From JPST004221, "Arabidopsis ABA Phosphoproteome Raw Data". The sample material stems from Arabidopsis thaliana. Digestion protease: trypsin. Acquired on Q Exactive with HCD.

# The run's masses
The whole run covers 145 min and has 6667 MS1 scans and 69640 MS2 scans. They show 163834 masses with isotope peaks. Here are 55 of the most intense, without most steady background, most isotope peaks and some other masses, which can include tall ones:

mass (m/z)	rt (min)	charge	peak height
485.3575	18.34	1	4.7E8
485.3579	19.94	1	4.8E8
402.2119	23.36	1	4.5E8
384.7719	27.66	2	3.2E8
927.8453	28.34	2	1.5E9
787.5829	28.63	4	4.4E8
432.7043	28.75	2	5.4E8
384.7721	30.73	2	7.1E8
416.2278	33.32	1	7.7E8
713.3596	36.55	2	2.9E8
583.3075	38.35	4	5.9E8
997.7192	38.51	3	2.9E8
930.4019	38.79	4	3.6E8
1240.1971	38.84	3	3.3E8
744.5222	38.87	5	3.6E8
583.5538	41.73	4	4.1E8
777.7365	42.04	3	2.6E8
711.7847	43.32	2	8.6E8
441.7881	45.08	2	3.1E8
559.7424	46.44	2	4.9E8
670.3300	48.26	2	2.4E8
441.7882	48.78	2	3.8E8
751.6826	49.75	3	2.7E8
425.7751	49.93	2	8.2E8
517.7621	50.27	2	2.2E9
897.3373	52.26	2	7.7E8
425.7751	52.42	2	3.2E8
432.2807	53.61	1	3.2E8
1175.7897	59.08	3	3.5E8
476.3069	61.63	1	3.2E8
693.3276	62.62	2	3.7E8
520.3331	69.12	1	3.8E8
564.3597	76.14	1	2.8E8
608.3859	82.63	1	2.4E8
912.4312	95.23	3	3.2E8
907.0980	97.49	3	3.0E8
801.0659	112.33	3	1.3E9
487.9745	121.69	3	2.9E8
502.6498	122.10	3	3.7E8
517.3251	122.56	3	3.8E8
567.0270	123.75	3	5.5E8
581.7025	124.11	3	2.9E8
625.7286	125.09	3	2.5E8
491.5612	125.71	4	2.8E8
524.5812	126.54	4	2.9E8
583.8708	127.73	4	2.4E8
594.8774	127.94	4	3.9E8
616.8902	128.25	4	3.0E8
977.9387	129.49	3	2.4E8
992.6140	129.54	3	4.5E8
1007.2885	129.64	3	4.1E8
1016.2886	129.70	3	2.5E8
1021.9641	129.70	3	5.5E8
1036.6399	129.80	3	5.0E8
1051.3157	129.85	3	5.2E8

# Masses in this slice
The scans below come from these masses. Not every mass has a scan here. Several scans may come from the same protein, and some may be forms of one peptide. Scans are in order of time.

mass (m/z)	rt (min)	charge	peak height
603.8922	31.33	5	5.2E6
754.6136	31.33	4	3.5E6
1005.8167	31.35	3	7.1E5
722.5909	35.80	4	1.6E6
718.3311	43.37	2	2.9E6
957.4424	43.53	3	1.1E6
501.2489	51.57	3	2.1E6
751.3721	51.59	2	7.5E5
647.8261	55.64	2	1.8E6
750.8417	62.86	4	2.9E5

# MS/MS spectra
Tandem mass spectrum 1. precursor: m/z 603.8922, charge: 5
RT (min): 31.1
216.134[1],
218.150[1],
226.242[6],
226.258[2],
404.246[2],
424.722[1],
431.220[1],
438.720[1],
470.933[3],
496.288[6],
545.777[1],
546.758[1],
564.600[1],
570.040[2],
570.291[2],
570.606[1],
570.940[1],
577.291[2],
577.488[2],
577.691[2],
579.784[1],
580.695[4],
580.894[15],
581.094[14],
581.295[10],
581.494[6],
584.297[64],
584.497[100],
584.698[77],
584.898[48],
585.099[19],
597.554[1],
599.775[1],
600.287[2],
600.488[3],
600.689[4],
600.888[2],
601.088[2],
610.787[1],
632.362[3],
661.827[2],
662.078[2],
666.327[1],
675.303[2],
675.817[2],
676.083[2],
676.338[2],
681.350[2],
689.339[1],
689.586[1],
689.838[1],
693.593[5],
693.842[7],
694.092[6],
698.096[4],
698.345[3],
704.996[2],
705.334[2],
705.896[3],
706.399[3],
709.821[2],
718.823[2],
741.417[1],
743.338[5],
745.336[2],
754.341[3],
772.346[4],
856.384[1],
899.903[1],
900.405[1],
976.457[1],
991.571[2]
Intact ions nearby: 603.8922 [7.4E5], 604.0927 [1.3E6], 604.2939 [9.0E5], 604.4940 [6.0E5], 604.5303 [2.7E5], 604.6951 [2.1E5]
First choice: KQQEQPHTDQESAFGSKPSPARPVS(ph)AK
Confidence in the match: 45%
Runners-up: KQQEQPHTDQESAFGSKPS(ph)PARPVSAK [45%]
The doubt is over which residue is modified.
Source protein: 65-kDa microtubule-associated protein 2 (MAP65-2, Q8LEG3)
Ion assignments, taking the likeliest candidate:
584.497	prec-H3PO4^5 M+1
584.698	prec-H3PO4^5 M+2
584.297	prec-H3PO4^5
584.898	prec-H3PO4^5 M+3
496.288	y10-H3PO4^2
600.689	prec-NH3^5 M+1
632.362	y13-H3PO4^2
754.341	b13^2
600.488	prec-NH3^5
706.399	y14-H3PO4^2 M+1
705.896	y14-H3PO4^2
991.571	y10-H3PO4
600.888	prec-NH3^5 M+2
675.303	b11^2
681.350	y13^2
745.336	b13-H2O^2
718.823	b12^2
709.821	b12-H2O^2
404.246	y8-H3PO4^2
600.287	prec-H2O^5
601.088	prec-NH3^5 M+3
610.787	b10^2
218.150	y2
900.405	b16^2 M+1
438.720	b7^2
856.384	b15^2
741.417	y15-H3PO4^2
899.903	b16^2
546.758	b9^2

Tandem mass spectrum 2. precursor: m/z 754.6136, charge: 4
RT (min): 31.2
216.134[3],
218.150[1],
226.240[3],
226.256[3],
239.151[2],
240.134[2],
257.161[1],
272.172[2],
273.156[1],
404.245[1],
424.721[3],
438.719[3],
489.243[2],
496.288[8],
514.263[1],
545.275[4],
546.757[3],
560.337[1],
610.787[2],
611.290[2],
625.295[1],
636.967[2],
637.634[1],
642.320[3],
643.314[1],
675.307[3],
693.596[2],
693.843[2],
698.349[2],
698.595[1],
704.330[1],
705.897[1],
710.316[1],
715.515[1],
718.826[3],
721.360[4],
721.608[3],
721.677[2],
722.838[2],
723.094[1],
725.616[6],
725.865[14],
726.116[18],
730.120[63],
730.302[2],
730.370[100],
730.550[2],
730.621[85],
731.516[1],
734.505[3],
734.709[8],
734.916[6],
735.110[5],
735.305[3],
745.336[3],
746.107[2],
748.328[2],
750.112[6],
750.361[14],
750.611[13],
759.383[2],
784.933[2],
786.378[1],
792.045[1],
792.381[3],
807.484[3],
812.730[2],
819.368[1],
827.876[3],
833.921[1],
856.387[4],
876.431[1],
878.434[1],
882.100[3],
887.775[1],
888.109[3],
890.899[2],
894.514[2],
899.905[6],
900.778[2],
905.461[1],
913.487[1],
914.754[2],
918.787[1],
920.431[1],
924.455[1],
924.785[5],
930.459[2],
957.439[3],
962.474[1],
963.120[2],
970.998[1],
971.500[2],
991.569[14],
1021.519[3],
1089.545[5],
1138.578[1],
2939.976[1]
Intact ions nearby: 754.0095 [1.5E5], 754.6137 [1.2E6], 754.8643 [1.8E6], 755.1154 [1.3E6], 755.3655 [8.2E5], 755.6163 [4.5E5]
First choice: KQQEQPHTDQESAFGSKPSPARPVS(ph)AK
Confidence in the match: 95%
Source protein: 65-kDa microtubule-associated protein 2 (MAP65-2, Q8LEG3)
Ion assignments:
730.370	prec-H3PO4^4 M+1
730.621	prec-H3PO4^4 M+2
730.120	prec-H3PO4^4
750.361	prec-NH3^4
991.569	y10-H3PO4
750.611	prec-NH3^4 M+1
496.288	y10-H3PO4^2
750.112	prec-H2O^4
899.905	b16^2
1089.545	y10
545.275	y10^2
721.360	b6-H2O
856.387	b15^2
642.320	b5
807.484	y8-H3PO4
1021.519	y20-H3PO4^2
438.719	b7^2
675.307	b11^2
546.757	b9^2
745.336	b13-H2O^2
827.876	b14^2
718.826	b12^2
792.381	y22^3 M+1
784.933	y16-H3PO4^2
971.500	y19-H3PO4^2 M+1
240.134	b2-NH3
890.899	b16-H2O^2
963.120	y26^3
239.151	b2-H2O
489.243	b8^2
611.290	b10^2 M+1
894.514	y9-H3PO4
610.787	b10^2
970.998	y19-H3PO4^2
1138.578	y22-H3PO4^2
876.431	b7
404.245	y8-H3PO4^2
905.461	y8
704.330	b19^3
218.150	y2
913.487	y18-H3PO4^2
962.474	y18^2
705.897	y14-H3PO4^2
920.431	y25^3
257.161	b2
792.045	y22^3
514.263	b4
710.316	b12-NH3^2
833.921	y16^2
560.337	y11-H3PO4^2
625.295	b5-NH3
273.156	int(GSK)
819.368	b14-NH3^2

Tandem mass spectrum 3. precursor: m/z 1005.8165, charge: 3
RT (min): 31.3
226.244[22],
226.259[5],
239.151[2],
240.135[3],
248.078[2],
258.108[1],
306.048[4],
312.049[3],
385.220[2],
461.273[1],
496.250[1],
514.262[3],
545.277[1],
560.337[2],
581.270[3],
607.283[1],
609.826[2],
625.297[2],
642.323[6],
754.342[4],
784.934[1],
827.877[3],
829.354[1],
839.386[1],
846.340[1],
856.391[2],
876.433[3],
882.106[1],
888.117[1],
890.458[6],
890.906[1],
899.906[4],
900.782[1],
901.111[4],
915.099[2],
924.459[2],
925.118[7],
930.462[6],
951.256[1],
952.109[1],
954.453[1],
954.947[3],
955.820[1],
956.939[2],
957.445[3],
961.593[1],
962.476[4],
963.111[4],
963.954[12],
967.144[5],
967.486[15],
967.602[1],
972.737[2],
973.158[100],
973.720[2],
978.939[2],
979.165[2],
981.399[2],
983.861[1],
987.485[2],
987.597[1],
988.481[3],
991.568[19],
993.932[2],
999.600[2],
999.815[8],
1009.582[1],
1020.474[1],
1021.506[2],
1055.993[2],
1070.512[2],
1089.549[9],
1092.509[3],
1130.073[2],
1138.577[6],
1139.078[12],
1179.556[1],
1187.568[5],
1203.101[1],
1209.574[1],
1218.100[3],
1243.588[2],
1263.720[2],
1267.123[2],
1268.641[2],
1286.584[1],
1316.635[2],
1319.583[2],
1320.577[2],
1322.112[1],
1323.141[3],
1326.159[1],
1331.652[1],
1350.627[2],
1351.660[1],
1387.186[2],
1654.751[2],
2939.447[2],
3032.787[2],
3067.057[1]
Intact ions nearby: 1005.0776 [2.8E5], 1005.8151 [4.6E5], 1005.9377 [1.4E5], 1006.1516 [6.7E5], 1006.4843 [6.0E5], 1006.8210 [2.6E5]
Same neutral mass as scan 2, at another charge and at about the same time. Shared peaks include that scan's b5, b7, b14^2, b15^2, b16^2, y10, y10^2 and y18^2.
First choice: KQQEQPHTDQESAFGSKPSPARPVS(ph)AK
Confidence in the match: 98%
Source protein: 65-kDa microtubule-associated protein 2 (MAP65-2, Q8LEG3)
Ion assignments:
973.158	prec-H3PO4^3
991.568	y10-H3PO4
1139.078	y22-H3PO4^2 M+1
963.954	b17^2
1089.549	y10
999.815	prec-H2O^3
1138.577	y22-H3PO4^2
642.323	b5
1187.568	y22^2
962.476	y18^2
899.906	b16^2
754.342	b13^2
827.877	b14^2
514.262	b4
954.947	b17-H2O^2
581.270	y5
240.135	b2-NH3
1092.509	b9
876.433	b7
1218.100	b22^2
856.391	b15^2
1267.123	y24-H3PO4^2
385.220	b3
1263.720	y13-H3PO4
560.337	y11-H3PO4^2
239.151	b2-H2O
625.297	b5-NH3
1070.512	y20^2
1654.751	b14
1055.993	b19^2
1209.574	b22-NH3^2
496.250	b4-H2O
784.934	y16-H3PO4^2
258.108	int(QE)
890.906	b16-H2O^2
545.277	y10^2

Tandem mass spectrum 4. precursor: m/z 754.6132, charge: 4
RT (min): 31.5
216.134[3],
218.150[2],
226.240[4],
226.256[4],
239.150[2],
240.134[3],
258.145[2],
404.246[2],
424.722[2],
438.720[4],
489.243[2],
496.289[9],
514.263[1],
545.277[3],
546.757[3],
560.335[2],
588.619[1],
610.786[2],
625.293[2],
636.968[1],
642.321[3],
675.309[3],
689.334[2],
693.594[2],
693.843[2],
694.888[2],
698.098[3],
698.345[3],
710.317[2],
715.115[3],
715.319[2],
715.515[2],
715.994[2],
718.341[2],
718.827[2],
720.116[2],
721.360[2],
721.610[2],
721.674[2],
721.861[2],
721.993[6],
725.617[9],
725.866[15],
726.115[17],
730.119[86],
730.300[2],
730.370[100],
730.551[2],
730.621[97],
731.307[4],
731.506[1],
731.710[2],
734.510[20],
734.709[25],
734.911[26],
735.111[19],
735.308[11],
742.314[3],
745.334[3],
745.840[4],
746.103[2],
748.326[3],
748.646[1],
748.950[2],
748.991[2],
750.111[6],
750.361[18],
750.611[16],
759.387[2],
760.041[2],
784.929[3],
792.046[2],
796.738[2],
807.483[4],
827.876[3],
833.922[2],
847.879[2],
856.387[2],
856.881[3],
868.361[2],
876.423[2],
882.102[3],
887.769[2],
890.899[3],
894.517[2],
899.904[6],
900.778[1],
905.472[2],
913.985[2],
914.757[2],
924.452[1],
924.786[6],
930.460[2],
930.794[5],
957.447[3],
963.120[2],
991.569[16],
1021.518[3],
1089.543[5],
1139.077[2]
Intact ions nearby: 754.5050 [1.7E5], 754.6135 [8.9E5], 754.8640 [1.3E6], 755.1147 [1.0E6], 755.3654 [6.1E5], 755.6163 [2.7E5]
Same precursor as scan 2 and at about the same time. The peaks in common include scan 2's b15^2, b16^2, y2, y10, y10^2, y16^2, y22^3 and y26^3.
First choice: KQQEQPHTDQESAFGSKPSPARPVS(ph)AK
Confidence in the match: 80%
Runners-up: KQQEQPHTDQESAFGSKPS(ph)PARPVSAK [15%]
The doubt is over which residue is modified.
Source protein: 65-kDa microtubule-associated protein 2 (MAP65-2, Q8LEG3)
Ion assignments, taking the likeliest candidate:
730.370	prec-H3PO4^4 M+1
730.621	prec-H3PO4^4 M+2
730.119	prec-H3PO4^4
750.361	prec-NH3^4
750.611	prec-NH3^4 M+1
991.569	y10-H3PO4
496.289	y10-H3PO4^2
750.111	prec-H2O^4
899.904	b16^2
1089.543	y10
745.840	b13-H2O^2 M+1
438.720	b7^2
807.483	y8-H3PO4
546.757	b9^2
1021.518	y20-H3PO4^2
827.876	b14^2
890.899	b16-H2O^2
240.134	b2-NH3
784.929	y16-H3PO4^2
545.277	y10^2
745.334	b13-H2O^2
675.309	b11^2
642.321	b5
218.150	y2
718.827	b12^2
856.387	b15^2
833.922	y16^2
721.360	b6-H2O
404.246	y8-H3PO4^2
963.120	y26^3
489.243	b8^2
610.786	b10^2
560.335	y11-H3PO4^2
625.293	b5-NH3
792.046	y22^3
847.879	b15-NH3^2
894.517	y9-H3PO4
710.317	b12-NH3^2
239.150	b2-H2O
514.263	b4

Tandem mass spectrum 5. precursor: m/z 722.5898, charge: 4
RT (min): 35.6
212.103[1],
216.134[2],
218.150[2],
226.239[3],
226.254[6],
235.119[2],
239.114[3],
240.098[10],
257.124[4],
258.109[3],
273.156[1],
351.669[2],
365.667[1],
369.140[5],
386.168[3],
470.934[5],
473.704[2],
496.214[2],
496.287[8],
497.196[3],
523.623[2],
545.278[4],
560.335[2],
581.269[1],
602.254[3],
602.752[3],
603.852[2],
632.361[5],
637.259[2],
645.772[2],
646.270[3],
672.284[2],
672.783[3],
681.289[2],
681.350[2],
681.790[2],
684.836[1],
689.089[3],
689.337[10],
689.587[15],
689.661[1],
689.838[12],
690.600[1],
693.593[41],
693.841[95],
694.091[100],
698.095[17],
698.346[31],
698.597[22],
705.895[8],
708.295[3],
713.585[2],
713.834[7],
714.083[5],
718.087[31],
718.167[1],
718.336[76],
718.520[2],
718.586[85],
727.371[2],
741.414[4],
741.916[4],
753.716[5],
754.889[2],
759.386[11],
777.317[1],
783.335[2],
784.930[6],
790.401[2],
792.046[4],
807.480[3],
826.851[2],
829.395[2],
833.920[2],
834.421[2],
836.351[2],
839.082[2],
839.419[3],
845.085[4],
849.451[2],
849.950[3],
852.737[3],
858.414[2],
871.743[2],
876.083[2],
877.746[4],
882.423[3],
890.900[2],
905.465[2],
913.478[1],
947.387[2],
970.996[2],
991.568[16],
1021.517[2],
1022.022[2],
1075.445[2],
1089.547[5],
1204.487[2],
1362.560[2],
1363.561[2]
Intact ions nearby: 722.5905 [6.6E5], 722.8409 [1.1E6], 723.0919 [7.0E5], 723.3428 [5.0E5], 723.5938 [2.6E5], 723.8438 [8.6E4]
Against scan 2, the neutral mass is about 128.10 Da lighter. The peaks in common include that scan's y2, y8, y10, y10^2, y16^2 and y22^3. Moved by the same mass, divided by the ion's charge: scan 2's b4 to 386.168 (b3 here), y25^3 to 877.746 (y24^3 here).
First choice: QQEQPHTDQESAFGSKPSPARPVS(ph)AK
Confidence in the match: 98%
Source protein: 65-kDa microtubule-associated protein 2 (MAP65-2, Q8LEG3)
Ion assignments:
718.586	prec-NH3^4 M+1
718.336	prec-NH3^4
698.346	prec-H3PO4^4 M+1
718.087	prec-H2O^4
698.597	prec-H3PO4^4 M+2
698.095	prec-H3PO4^4
991.568	y10-H3PO4
240.098	b2-NH3
705.895	y14-H3PO4^2
496.287	y10-H3PO4^2
784.930	y16-H3PO4^2
632.361	y13-H3PO4^2
369.140	b3-NH3
1089.547	y10
792.046	y22^3
877.746	y24^3
741.916	y15-H3PO4^2 M+1
741.414	y15-H3PO4^2
257.124	b2
545.278	y10^2
602.752	b10-NH3^2
602.254	b10-H2O^2
497.196	b4-NH3
849.950	y17-H3PO4^2 M+1
646.270	b11-NH3^2
386.168	b3
708.295	int(PHTDQE)
807.480	y8-H3PO4
239.114	b2-H2O
890.900	b16-H2O^2
1022.022	y20-H3PO4^2 M+1
645.772	b11-H2O^2
834.421	y16^2 M+1
473.704	b8-H2O^2
681.350	y13^2
826.851	b15-H2O^2
681.790	b12-H2O^2 M+1
1075.445	b9-NH3
849.451	y17-H3PO4^2
1204.487	b10-NH3
905.465	y8
833.920	y16^2
790.401	y15^2
603.852	y12-H3PO4^2
496.214	b4-H2O
947.387	b8-NH3
681.289	b12-H2O^2
218.150	y2
970.996	y19-H3PO4^2
1363.561	b12-NH3 M+1
754.889	y14^2
1362.560	b12-NH3
560.335	y11-H3PO4^2
1021.517	y20-H3PO4^2
783.335	b14-H2O^2
365.667	b6-H2O^2
913.478	y18-H3PO4^2
273.156	int(GSK)
581.269	y5

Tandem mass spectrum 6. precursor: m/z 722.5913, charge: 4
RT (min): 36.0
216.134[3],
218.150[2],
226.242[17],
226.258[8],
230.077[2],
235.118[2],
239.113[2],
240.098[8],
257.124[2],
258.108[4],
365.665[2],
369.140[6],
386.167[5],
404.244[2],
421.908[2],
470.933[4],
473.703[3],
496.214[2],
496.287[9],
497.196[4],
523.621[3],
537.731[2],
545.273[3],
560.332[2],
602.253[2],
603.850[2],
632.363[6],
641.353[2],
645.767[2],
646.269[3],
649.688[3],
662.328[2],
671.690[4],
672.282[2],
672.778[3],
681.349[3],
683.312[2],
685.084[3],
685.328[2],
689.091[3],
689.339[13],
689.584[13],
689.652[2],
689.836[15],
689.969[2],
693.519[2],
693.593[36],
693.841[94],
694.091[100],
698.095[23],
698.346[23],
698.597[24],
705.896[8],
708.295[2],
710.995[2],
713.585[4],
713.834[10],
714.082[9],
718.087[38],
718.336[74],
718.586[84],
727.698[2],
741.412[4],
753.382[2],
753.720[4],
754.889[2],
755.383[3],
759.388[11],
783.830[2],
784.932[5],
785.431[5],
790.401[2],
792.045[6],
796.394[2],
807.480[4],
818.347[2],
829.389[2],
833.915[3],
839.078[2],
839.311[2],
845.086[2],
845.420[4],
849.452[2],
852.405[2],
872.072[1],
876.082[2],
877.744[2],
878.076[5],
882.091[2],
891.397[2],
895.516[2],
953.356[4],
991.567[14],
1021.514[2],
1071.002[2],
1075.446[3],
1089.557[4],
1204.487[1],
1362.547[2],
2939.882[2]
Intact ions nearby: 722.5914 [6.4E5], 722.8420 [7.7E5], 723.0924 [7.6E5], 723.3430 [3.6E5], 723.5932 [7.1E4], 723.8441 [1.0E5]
Same precursor as scan 5 and at about the same time. Recurring here: that scan's y2, y10^2, y13^2, y14^2, y15^2, y16^2, y22^3 and y24^3.
First choice: QQEQPHTDQESAFGSKPSPARPVS(ph)AK
Confidence in the match: 80%
Runners-up: QQEQPHTDQESAFGSKPS(ph)PARPVSAK [20%]
The doubt is over which residue is modified.
Source protein: 65-kDa microtubule-associated protein 2 (MAP65-2, Q8LEG3)
Ion assignments, taking the likeliest candidate:
718.586	prec-NH3^4 M+1
718.336	prec-NH3^4
718.087	prec-H2O^4
698.597	prec-H3PO4^4 M+2
698.346	prec-H3PO4^4 M+1
698.095	prec-H3PO4^4
991.567	y10-H3PO4
496.287	y10-H3PO4^2
240.098	b2-NH3
705.896	y14-H3PO4^2
792.045	y22^3
369.140	b3-NH3
632.363	y13-H3PO4^2
785.431	y16-H3PO4^2 M+1
784.932	y16-H3PO4^2
878.076	y24^3 M+1
386.167	b3
807.480	y8-H3PO4
497.196	b4-NH3
741.412	y15-H3PO4^2
545.273	y10^2
833.915	y16^2
473.703	b8-H2O^2
646.269	b11-NH3^2
681.349	y13^2
1075.446	b9-NH3
708.295	int(PHTDQE)
257.124	b2
877.744	y24^3
1021.514	y20-H3PO4^2
783.830	b14-NH3^2
602.253	b10-H2O^2
496.214	b4-H2O
365.665	b6-H2O^2
218.150	y2
404.244	y8-H3PO4^2
239.113	b2-H2O
1362.547	b12-NH3
790.401	y15^2
645.767	b11-H2O^2
603.850	y12-H3PO4^2
849.452	y17-H3PO4^2
891.397	b16-NH3^2
537.731	b9-H2O^2
754.889	y14^2
560.332	y11-H3PO4^2
1204.487	b10-NH3

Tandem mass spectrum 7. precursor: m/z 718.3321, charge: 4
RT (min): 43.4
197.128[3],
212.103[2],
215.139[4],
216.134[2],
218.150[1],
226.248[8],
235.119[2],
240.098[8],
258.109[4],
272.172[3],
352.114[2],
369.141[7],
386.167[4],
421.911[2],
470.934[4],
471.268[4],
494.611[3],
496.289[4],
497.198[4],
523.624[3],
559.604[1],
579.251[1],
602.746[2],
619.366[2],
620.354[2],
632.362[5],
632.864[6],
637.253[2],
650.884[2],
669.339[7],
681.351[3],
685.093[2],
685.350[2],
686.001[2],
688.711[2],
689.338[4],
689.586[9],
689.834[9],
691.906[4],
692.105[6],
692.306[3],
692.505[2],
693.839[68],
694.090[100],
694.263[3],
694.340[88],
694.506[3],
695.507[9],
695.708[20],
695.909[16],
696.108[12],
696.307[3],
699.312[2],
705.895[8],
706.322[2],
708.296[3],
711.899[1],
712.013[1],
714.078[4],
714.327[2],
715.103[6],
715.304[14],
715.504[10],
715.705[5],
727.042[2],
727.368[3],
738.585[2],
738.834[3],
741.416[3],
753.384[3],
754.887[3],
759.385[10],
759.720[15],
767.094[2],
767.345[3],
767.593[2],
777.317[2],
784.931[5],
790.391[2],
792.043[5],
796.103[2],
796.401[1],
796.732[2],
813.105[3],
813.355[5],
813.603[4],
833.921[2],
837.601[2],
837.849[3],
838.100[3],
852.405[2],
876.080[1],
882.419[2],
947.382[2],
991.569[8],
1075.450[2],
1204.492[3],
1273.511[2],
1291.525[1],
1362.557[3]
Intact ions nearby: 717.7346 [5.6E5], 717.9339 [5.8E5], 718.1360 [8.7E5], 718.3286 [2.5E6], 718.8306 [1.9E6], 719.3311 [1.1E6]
Relative to scan 5, this peptide measures about 17.03 Da lighter. Shared peaks include scan 5's y2, y13^2, y14^2, y16^2 and y22^3. Shifted by that mass: that scan's b2 to 240.098, b3 to 369.141.
First choice: (pyro)-QQEQPHTDQESAFGSKPS(ph)PARPVSAK
Confidence in the match: 65%
Runners-up: (pyro)-QQEQPHTDQESAFGSKPSPARPVS(ph)AK [25%]
The doubt is over which residue is modified.
Source protein: 65-kDa microtubule-associated protein 2 (MAP65-2, Q8LEG3)
Ion assignments, taking the likeliest candidate:
694.090	prec-H3PO4^4 M+1
694.340	prec-H3PO4^4 M+2
693.839	prec-H3PO4^4
240.098	b2
705.895	y14-H3PO4^2
991.569	y10-H3PO4
369.141	b3
632.864	y13-H3PO4^2 M+1
632.362	y13-H3PO4^2
792.043	y22^3
784.931	y16-H3PO4^2
496.289	y10-H3PO4^2
714.078	prec-NH3^4
497.198	b4
386.167	int(QEQ)
1362.557	b12
708.296	int(PHTDQE)
754.887	y14^2
741.416	y15-H3PO4^2
681.351	y13^2
1204.492	b10
1075.450	b9
714.327	prec-NH3^4 M+1
947.382	b8
637.253	b11-H2O^2
212.103	a2
833.921	y16^2
1273.511	b11-H2O
602.746	b10^2
352.114	b3-NH3
218.150	y2
579.251	int(PHTDQ)
1291.525	b11

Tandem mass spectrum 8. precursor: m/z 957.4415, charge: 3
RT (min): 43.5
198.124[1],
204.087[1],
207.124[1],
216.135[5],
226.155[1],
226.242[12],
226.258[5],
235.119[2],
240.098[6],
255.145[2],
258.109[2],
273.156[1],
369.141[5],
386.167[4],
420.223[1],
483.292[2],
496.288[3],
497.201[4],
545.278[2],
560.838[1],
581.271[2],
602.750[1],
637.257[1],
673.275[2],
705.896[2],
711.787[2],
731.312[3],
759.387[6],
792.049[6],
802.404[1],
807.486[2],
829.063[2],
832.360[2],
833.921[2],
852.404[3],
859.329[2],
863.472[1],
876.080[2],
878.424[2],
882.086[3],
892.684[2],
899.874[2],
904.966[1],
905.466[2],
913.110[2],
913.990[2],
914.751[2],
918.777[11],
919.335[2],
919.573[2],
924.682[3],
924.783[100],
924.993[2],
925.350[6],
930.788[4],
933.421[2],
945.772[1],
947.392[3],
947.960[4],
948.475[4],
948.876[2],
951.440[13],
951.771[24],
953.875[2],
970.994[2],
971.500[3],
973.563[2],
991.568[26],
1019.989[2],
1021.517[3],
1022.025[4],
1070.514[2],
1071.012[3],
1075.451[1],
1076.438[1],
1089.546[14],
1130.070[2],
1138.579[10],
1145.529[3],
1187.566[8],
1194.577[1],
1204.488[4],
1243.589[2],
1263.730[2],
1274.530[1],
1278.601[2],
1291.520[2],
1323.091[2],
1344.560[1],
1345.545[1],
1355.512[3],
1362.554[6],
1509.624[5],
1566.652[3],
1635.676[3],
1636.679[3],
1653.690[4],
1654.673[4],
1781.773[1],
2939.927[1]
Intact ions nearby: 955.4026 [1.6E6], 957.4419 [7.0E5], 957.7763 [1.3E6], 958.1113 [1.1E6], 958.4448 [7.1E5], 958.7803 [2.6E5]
Against scan 5, the neutral mass is about 17.03 Da lighter. Shared peaks include scan 5's y5, y8, y10, y10^2 and y16^2. Moved by the same mass: that scan's b2 to 240.098, b3 to 369.141.
First choice: (pyro)-QQEQPHTDQESAFGSKPSPARPVS(ph)AK
Confidence in the match: 98%
Source protein: 65-kDa microtubule-associated protein 2 (MAP65-2, Q8LEG3)
Ion assignments:
924.783	prec-H3PO4^3
991.568	y10-H3PO4
951.771	prec-NH3^3
1089.546	y10
951.440	prec-H2O^3
1138.579	y22-H3PO4^2
1187.566	y22^2
240.098	b2
1362.554	b12
369.141	b3
1509.624	b13
216.135	int(SK)
1022.025	y20-H3PO4^2 M+1
1204.488	b10
497.201	b4
386.167	int(QEQ)
1653.690	b15
971.500	y19-H3PO4^2 M+1
731.312	b6
1071.012	y20^2 M+1
947.392	b8
1636.679	b15-H2O M+1
1021.517	y20-H3PO4^2
496.288	y10-H3PO4^2
1635.676	b15-H2O
1145.529	b21^2
1566.652	b14
807.486	y8-H3PO4
255.145	int(GSK-H2O)
258.109	int(QE)
581.271	y5
905.466	y8
545.278	y10^2
235.119	int(PH)
1070.514	y20^2
1019.989	y19^2
832.360	b7
1291.520	b11
970.994	y19-H3PO4^2
673.275	b12-NH3^2
705.896	y14-H3PO4^2
1243.589	b23^2
1263.730	y13-H3PO4
833.921	y16^2
483.292	y5-H3PO4
1344.560	b12-H2O
207.124	int(PH-CO)
1781.773	b16
420.223	int(FGSK)
198.124	int(SK-H2O)
602.750	b10^2
1075.451	b9
637.257	b11-H2O^2
273.156	int(GSK)
1345.545	b12-NH3
226.155	int(KP)

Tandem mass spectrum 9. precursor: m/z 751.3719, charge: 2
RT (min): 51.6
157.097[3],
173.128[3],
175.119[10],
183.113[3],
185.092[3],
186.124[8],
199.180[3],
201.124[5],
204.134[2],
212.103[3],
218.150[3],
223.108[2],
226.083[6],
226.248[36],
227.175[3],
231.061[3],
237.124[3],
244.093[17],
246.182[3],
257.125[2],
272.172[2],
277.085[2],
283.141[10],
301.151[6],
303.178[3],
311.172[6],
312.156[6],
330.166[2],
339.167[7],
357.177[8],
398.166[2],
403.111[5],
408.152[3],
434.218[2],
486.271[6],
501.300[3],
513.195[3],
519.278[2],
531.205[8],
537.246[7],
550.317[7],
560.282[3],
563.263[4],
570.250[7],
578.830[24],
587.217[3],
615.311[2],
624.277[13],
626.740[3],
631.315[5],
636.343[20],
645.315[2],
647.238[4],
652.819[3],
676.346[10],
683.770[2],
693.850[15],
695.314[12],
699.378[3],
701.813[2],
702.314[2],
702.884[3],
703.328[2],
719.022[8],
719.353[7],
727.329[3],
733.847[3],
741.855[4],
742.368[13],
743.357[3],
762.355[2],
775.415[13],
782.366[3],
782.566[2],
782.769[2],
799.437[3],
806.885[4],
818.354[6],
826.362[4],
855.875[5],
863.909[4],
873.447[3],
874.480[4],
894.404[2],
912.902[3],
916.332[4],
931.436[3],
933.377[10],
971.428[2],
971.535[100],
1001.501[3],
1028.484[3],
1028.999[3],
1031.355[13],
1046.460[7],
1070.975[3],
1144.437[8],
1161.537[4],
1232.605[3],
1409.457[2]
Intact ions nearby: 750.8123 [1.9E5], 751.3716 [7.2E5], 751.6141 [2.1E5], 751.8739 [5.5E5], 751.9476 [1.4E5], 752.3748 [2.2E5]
First choice: DDN(deam)GKPVVLEC(cam)VR
Confidence in the match: 99%
Source protein: Aspartate aminotransferase, mitochondrial (ASP1, P46643)
Ion assignments:
971.535	y8
578.830	y10^2
636.343	y11^2
693.850	y12^2
742.368	prec-H2O^2
775.415	y6
676.346	y5
175.119	y1
531.205	b5
550.317	y9^2
486.271	y8^2
301.151	int(N(deam)GK)
403.111	b4
563.263	y4
874.480	y7
513.195	b5-H2O
231.061	b2
727.329	b7
434.218	y3

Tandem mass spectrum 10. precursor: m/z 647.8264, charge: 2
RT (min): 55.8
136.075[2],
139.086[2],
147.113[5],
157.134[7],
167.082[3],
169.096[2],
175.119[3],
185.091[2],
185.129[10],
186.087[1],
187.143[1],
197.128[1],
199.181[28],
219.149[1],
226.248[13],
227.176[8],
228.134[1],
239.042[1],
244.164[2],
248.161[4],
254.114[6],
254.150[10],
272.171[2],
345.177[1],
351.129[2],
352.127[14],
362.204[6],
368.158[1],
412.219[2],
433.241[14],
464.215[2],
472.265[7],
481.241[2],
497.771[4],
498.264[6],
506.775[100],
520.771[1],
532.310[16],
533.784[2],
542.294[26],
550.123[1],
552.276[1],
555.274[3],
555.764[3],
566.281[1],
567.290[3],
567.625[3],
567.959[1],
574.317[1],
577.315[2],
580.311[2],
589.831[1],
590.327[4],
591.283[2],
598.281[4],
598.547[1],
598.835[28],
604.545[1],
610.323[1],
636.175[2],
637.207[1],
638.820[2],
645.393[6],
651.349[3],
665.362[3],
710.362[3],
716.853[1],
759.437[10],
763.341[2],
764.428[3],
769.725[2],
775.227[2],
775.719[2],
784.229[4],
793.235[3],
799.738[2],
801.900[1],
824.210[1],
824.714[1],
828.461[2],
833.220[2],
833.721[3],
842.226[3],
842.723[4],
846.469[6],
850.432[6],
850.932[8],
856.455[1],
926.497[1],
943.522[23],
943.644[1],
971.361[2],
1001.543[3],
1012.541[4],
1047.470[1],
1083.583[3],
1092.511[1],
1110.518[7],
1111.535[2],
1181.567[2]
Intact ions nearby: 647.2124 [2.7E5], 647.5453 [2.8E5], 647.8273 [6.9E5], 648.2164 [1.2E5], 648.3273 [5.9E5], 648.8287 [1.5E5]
First choice: IAS(ph)PSNIVANTK
Confidence in the match: 99%
Source protein: 65-kDa microtubule-associated protein 2 (MAP65-2, Q8LEG3)
Ion assignments:
506.775	y10-H3PO4^2
598.835	prec-H3PO4^2
542.294	y11-H3PO4^2
943.522	y9
532.310	y5
433.241	y4
352.127	b3
254.150	b3-H3PO4
185.129	b2
759.437	y7
472.265	y9^2
157.134	a2
1110.518	y10
846.469	y8
645.393	y6
362.204	y3
147.113	y1
1012.541	y10-H3PO4
248.161	y2
1083.583	y11-H3PO4
665.362	b7-H3PO4
167.082	int(PS-H2O)
764.428	b8-H3PO4
555.764	y10^2
1181.567	y11
591.283	y11^2
185.091	int(PS)
638.820	prec-H2O^2
412.219	int(PSNI)
828.461	y8-H2O
763.341	b7
926.497	y9-NH3
239.042	int(AS(ph))
1092.511	y10-H2O
345.177	y3-NH3
552.276	b6-H3PO4
228.134	int(NI)
186.087	int(AN)

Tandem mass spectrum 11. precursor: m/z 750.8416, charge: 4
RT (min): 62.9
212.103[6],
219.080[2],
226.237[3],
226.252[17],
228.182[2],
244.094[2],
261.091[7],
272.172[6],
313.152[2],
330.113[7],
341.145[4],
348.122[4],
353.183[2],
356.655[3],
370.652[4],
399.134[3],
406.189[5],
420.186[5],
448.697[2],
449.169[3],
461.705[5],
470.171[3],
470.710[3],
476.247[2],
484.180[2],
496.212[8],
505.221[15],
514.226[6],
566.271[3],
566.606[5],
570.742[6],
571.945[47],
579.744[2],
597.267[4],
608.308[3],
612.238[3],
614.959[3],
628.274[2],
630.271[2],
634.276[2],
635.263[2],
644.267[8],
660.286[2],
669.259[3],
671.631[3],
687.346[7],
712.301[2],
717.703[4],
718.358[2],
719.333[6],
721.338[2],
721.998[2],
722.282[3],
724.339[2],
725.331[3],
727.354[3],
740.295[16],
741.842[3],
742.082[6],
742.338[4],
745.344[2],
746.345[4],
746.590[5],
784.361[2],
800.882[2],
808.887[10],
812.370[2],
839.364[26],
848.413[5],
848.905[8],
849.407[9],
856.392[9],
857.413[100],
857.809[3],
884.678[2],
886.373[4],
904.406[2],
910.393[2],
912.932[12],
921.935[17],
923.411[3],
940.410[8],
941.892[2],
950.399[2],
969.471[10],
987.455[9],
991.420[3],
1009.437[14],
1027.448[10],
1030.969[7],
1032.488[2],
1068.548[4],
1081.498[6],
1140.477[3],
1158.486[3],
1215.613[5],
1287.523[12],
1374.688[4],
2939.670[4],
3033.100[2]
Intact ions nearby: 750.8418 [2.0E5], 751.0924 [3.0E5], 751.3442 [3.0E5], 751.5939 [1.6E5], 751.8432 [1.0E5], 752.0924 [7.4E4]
First choice: DGSSHQGAVTSMEPNEGTFVLHNENNTK
Confidence in the match: 99%
Source protein: Signal recognition particle receptor subunit beta (MSF3.15, A0A1P8AY88)
Ion assignments:
857.413	y15^2
571.945	y15^3
839.364	b9
921.935	y16^2
740.295	b8
505.221	b11-H2O^2
1009.437	b11-H2O
912.932	y16-H2O^2
1287.523	b13
969.471	y8
808.887	y14^2
1027.448	b11
856.392	y7
849.407	y15-NH3^2 M+1
987.455	y17^2
644.267	b13^2
940.410	b10
848.905	y15-NH3^2
687.346	y12^2
330.113	int(SME-H2O)
1030.969	y18^2
261.091	int(ME)
212.103	int(PN)
514.226	b11^2
570.742	b12-H2O^2
1081.498	y19^2
719.333	y6
461.705	b10-H2O^2
848.413	y15-H2O^2
420.186	b9^2
746.590	prec-NH3^4
1215.613	y10
348.122	int(SME)
1068.548	y9
341.145	int(EPN)
370.652	b8^2
746.345	prec-H2O^4
470.710	b10^2
612.238	b6
1140.477	b12-H2O
614.959	y16^3
1158.486	b12
608.308	y10^2
722.282	b8-H2O
449.169	int(TSME)
669.259	b7
219.080	int(SM)
635.263	b13-H2O^2
484.180	b5
721.338	y19^3
476.247	y4
244.094	int(NE)
712.301	a8
579.744	b12^2

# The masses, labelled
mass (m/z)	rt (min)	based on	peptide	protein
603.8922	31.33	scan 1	KQQEQPHTDQESAFGSKPSPARPVS(ph)AK (site uncertain)	MAP65-2
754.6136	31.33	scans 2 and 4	KQQEQPHTDQESAFGSKPSPARPVS(ph)AK	MAP65-2
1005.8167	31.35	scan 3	KQQEQPHTDQESAFGSKPSPARPVS(ph)AK	MAP65-2
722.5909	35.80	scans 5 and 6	QQEQPHTDQESAFGSKPSPARPVS(ph)AK	MAP65-2
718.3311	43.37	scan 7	(pyro)-QQEQPHTDQESAFGSKPS(ph)PARPVSAK (site uncertain)	MAP65-2
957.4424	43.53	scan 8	(pyro)-QQEQPHTDQESAFGSKPSPARPVS(ph)AK	MAP65-2
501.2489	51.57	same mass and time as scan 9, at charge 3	DDN(deam)GKPVVLEC(cam)VR	ASP1
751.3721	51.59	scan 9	DDN(deam)GKPVVLEC(cam)VR	ASP1
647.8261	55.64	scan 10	IAS(ph)PSNIVANTK	MAP65-2
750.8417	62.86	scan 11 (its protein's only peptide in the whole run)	DGSSHQGAVTSMEPNEGTFVLHNENNTK	MSF3.15 (rests on one peptide)

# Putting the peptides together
- Scans 1, 2, 3, 4, 5, 6, 7, 8 and 10: 3 peptides of 65-kDa microtubule-associated protein 2 (MAP65-2, Q8LEG3). These scans cover residues 485-511 and 550-561 of its 578 residues.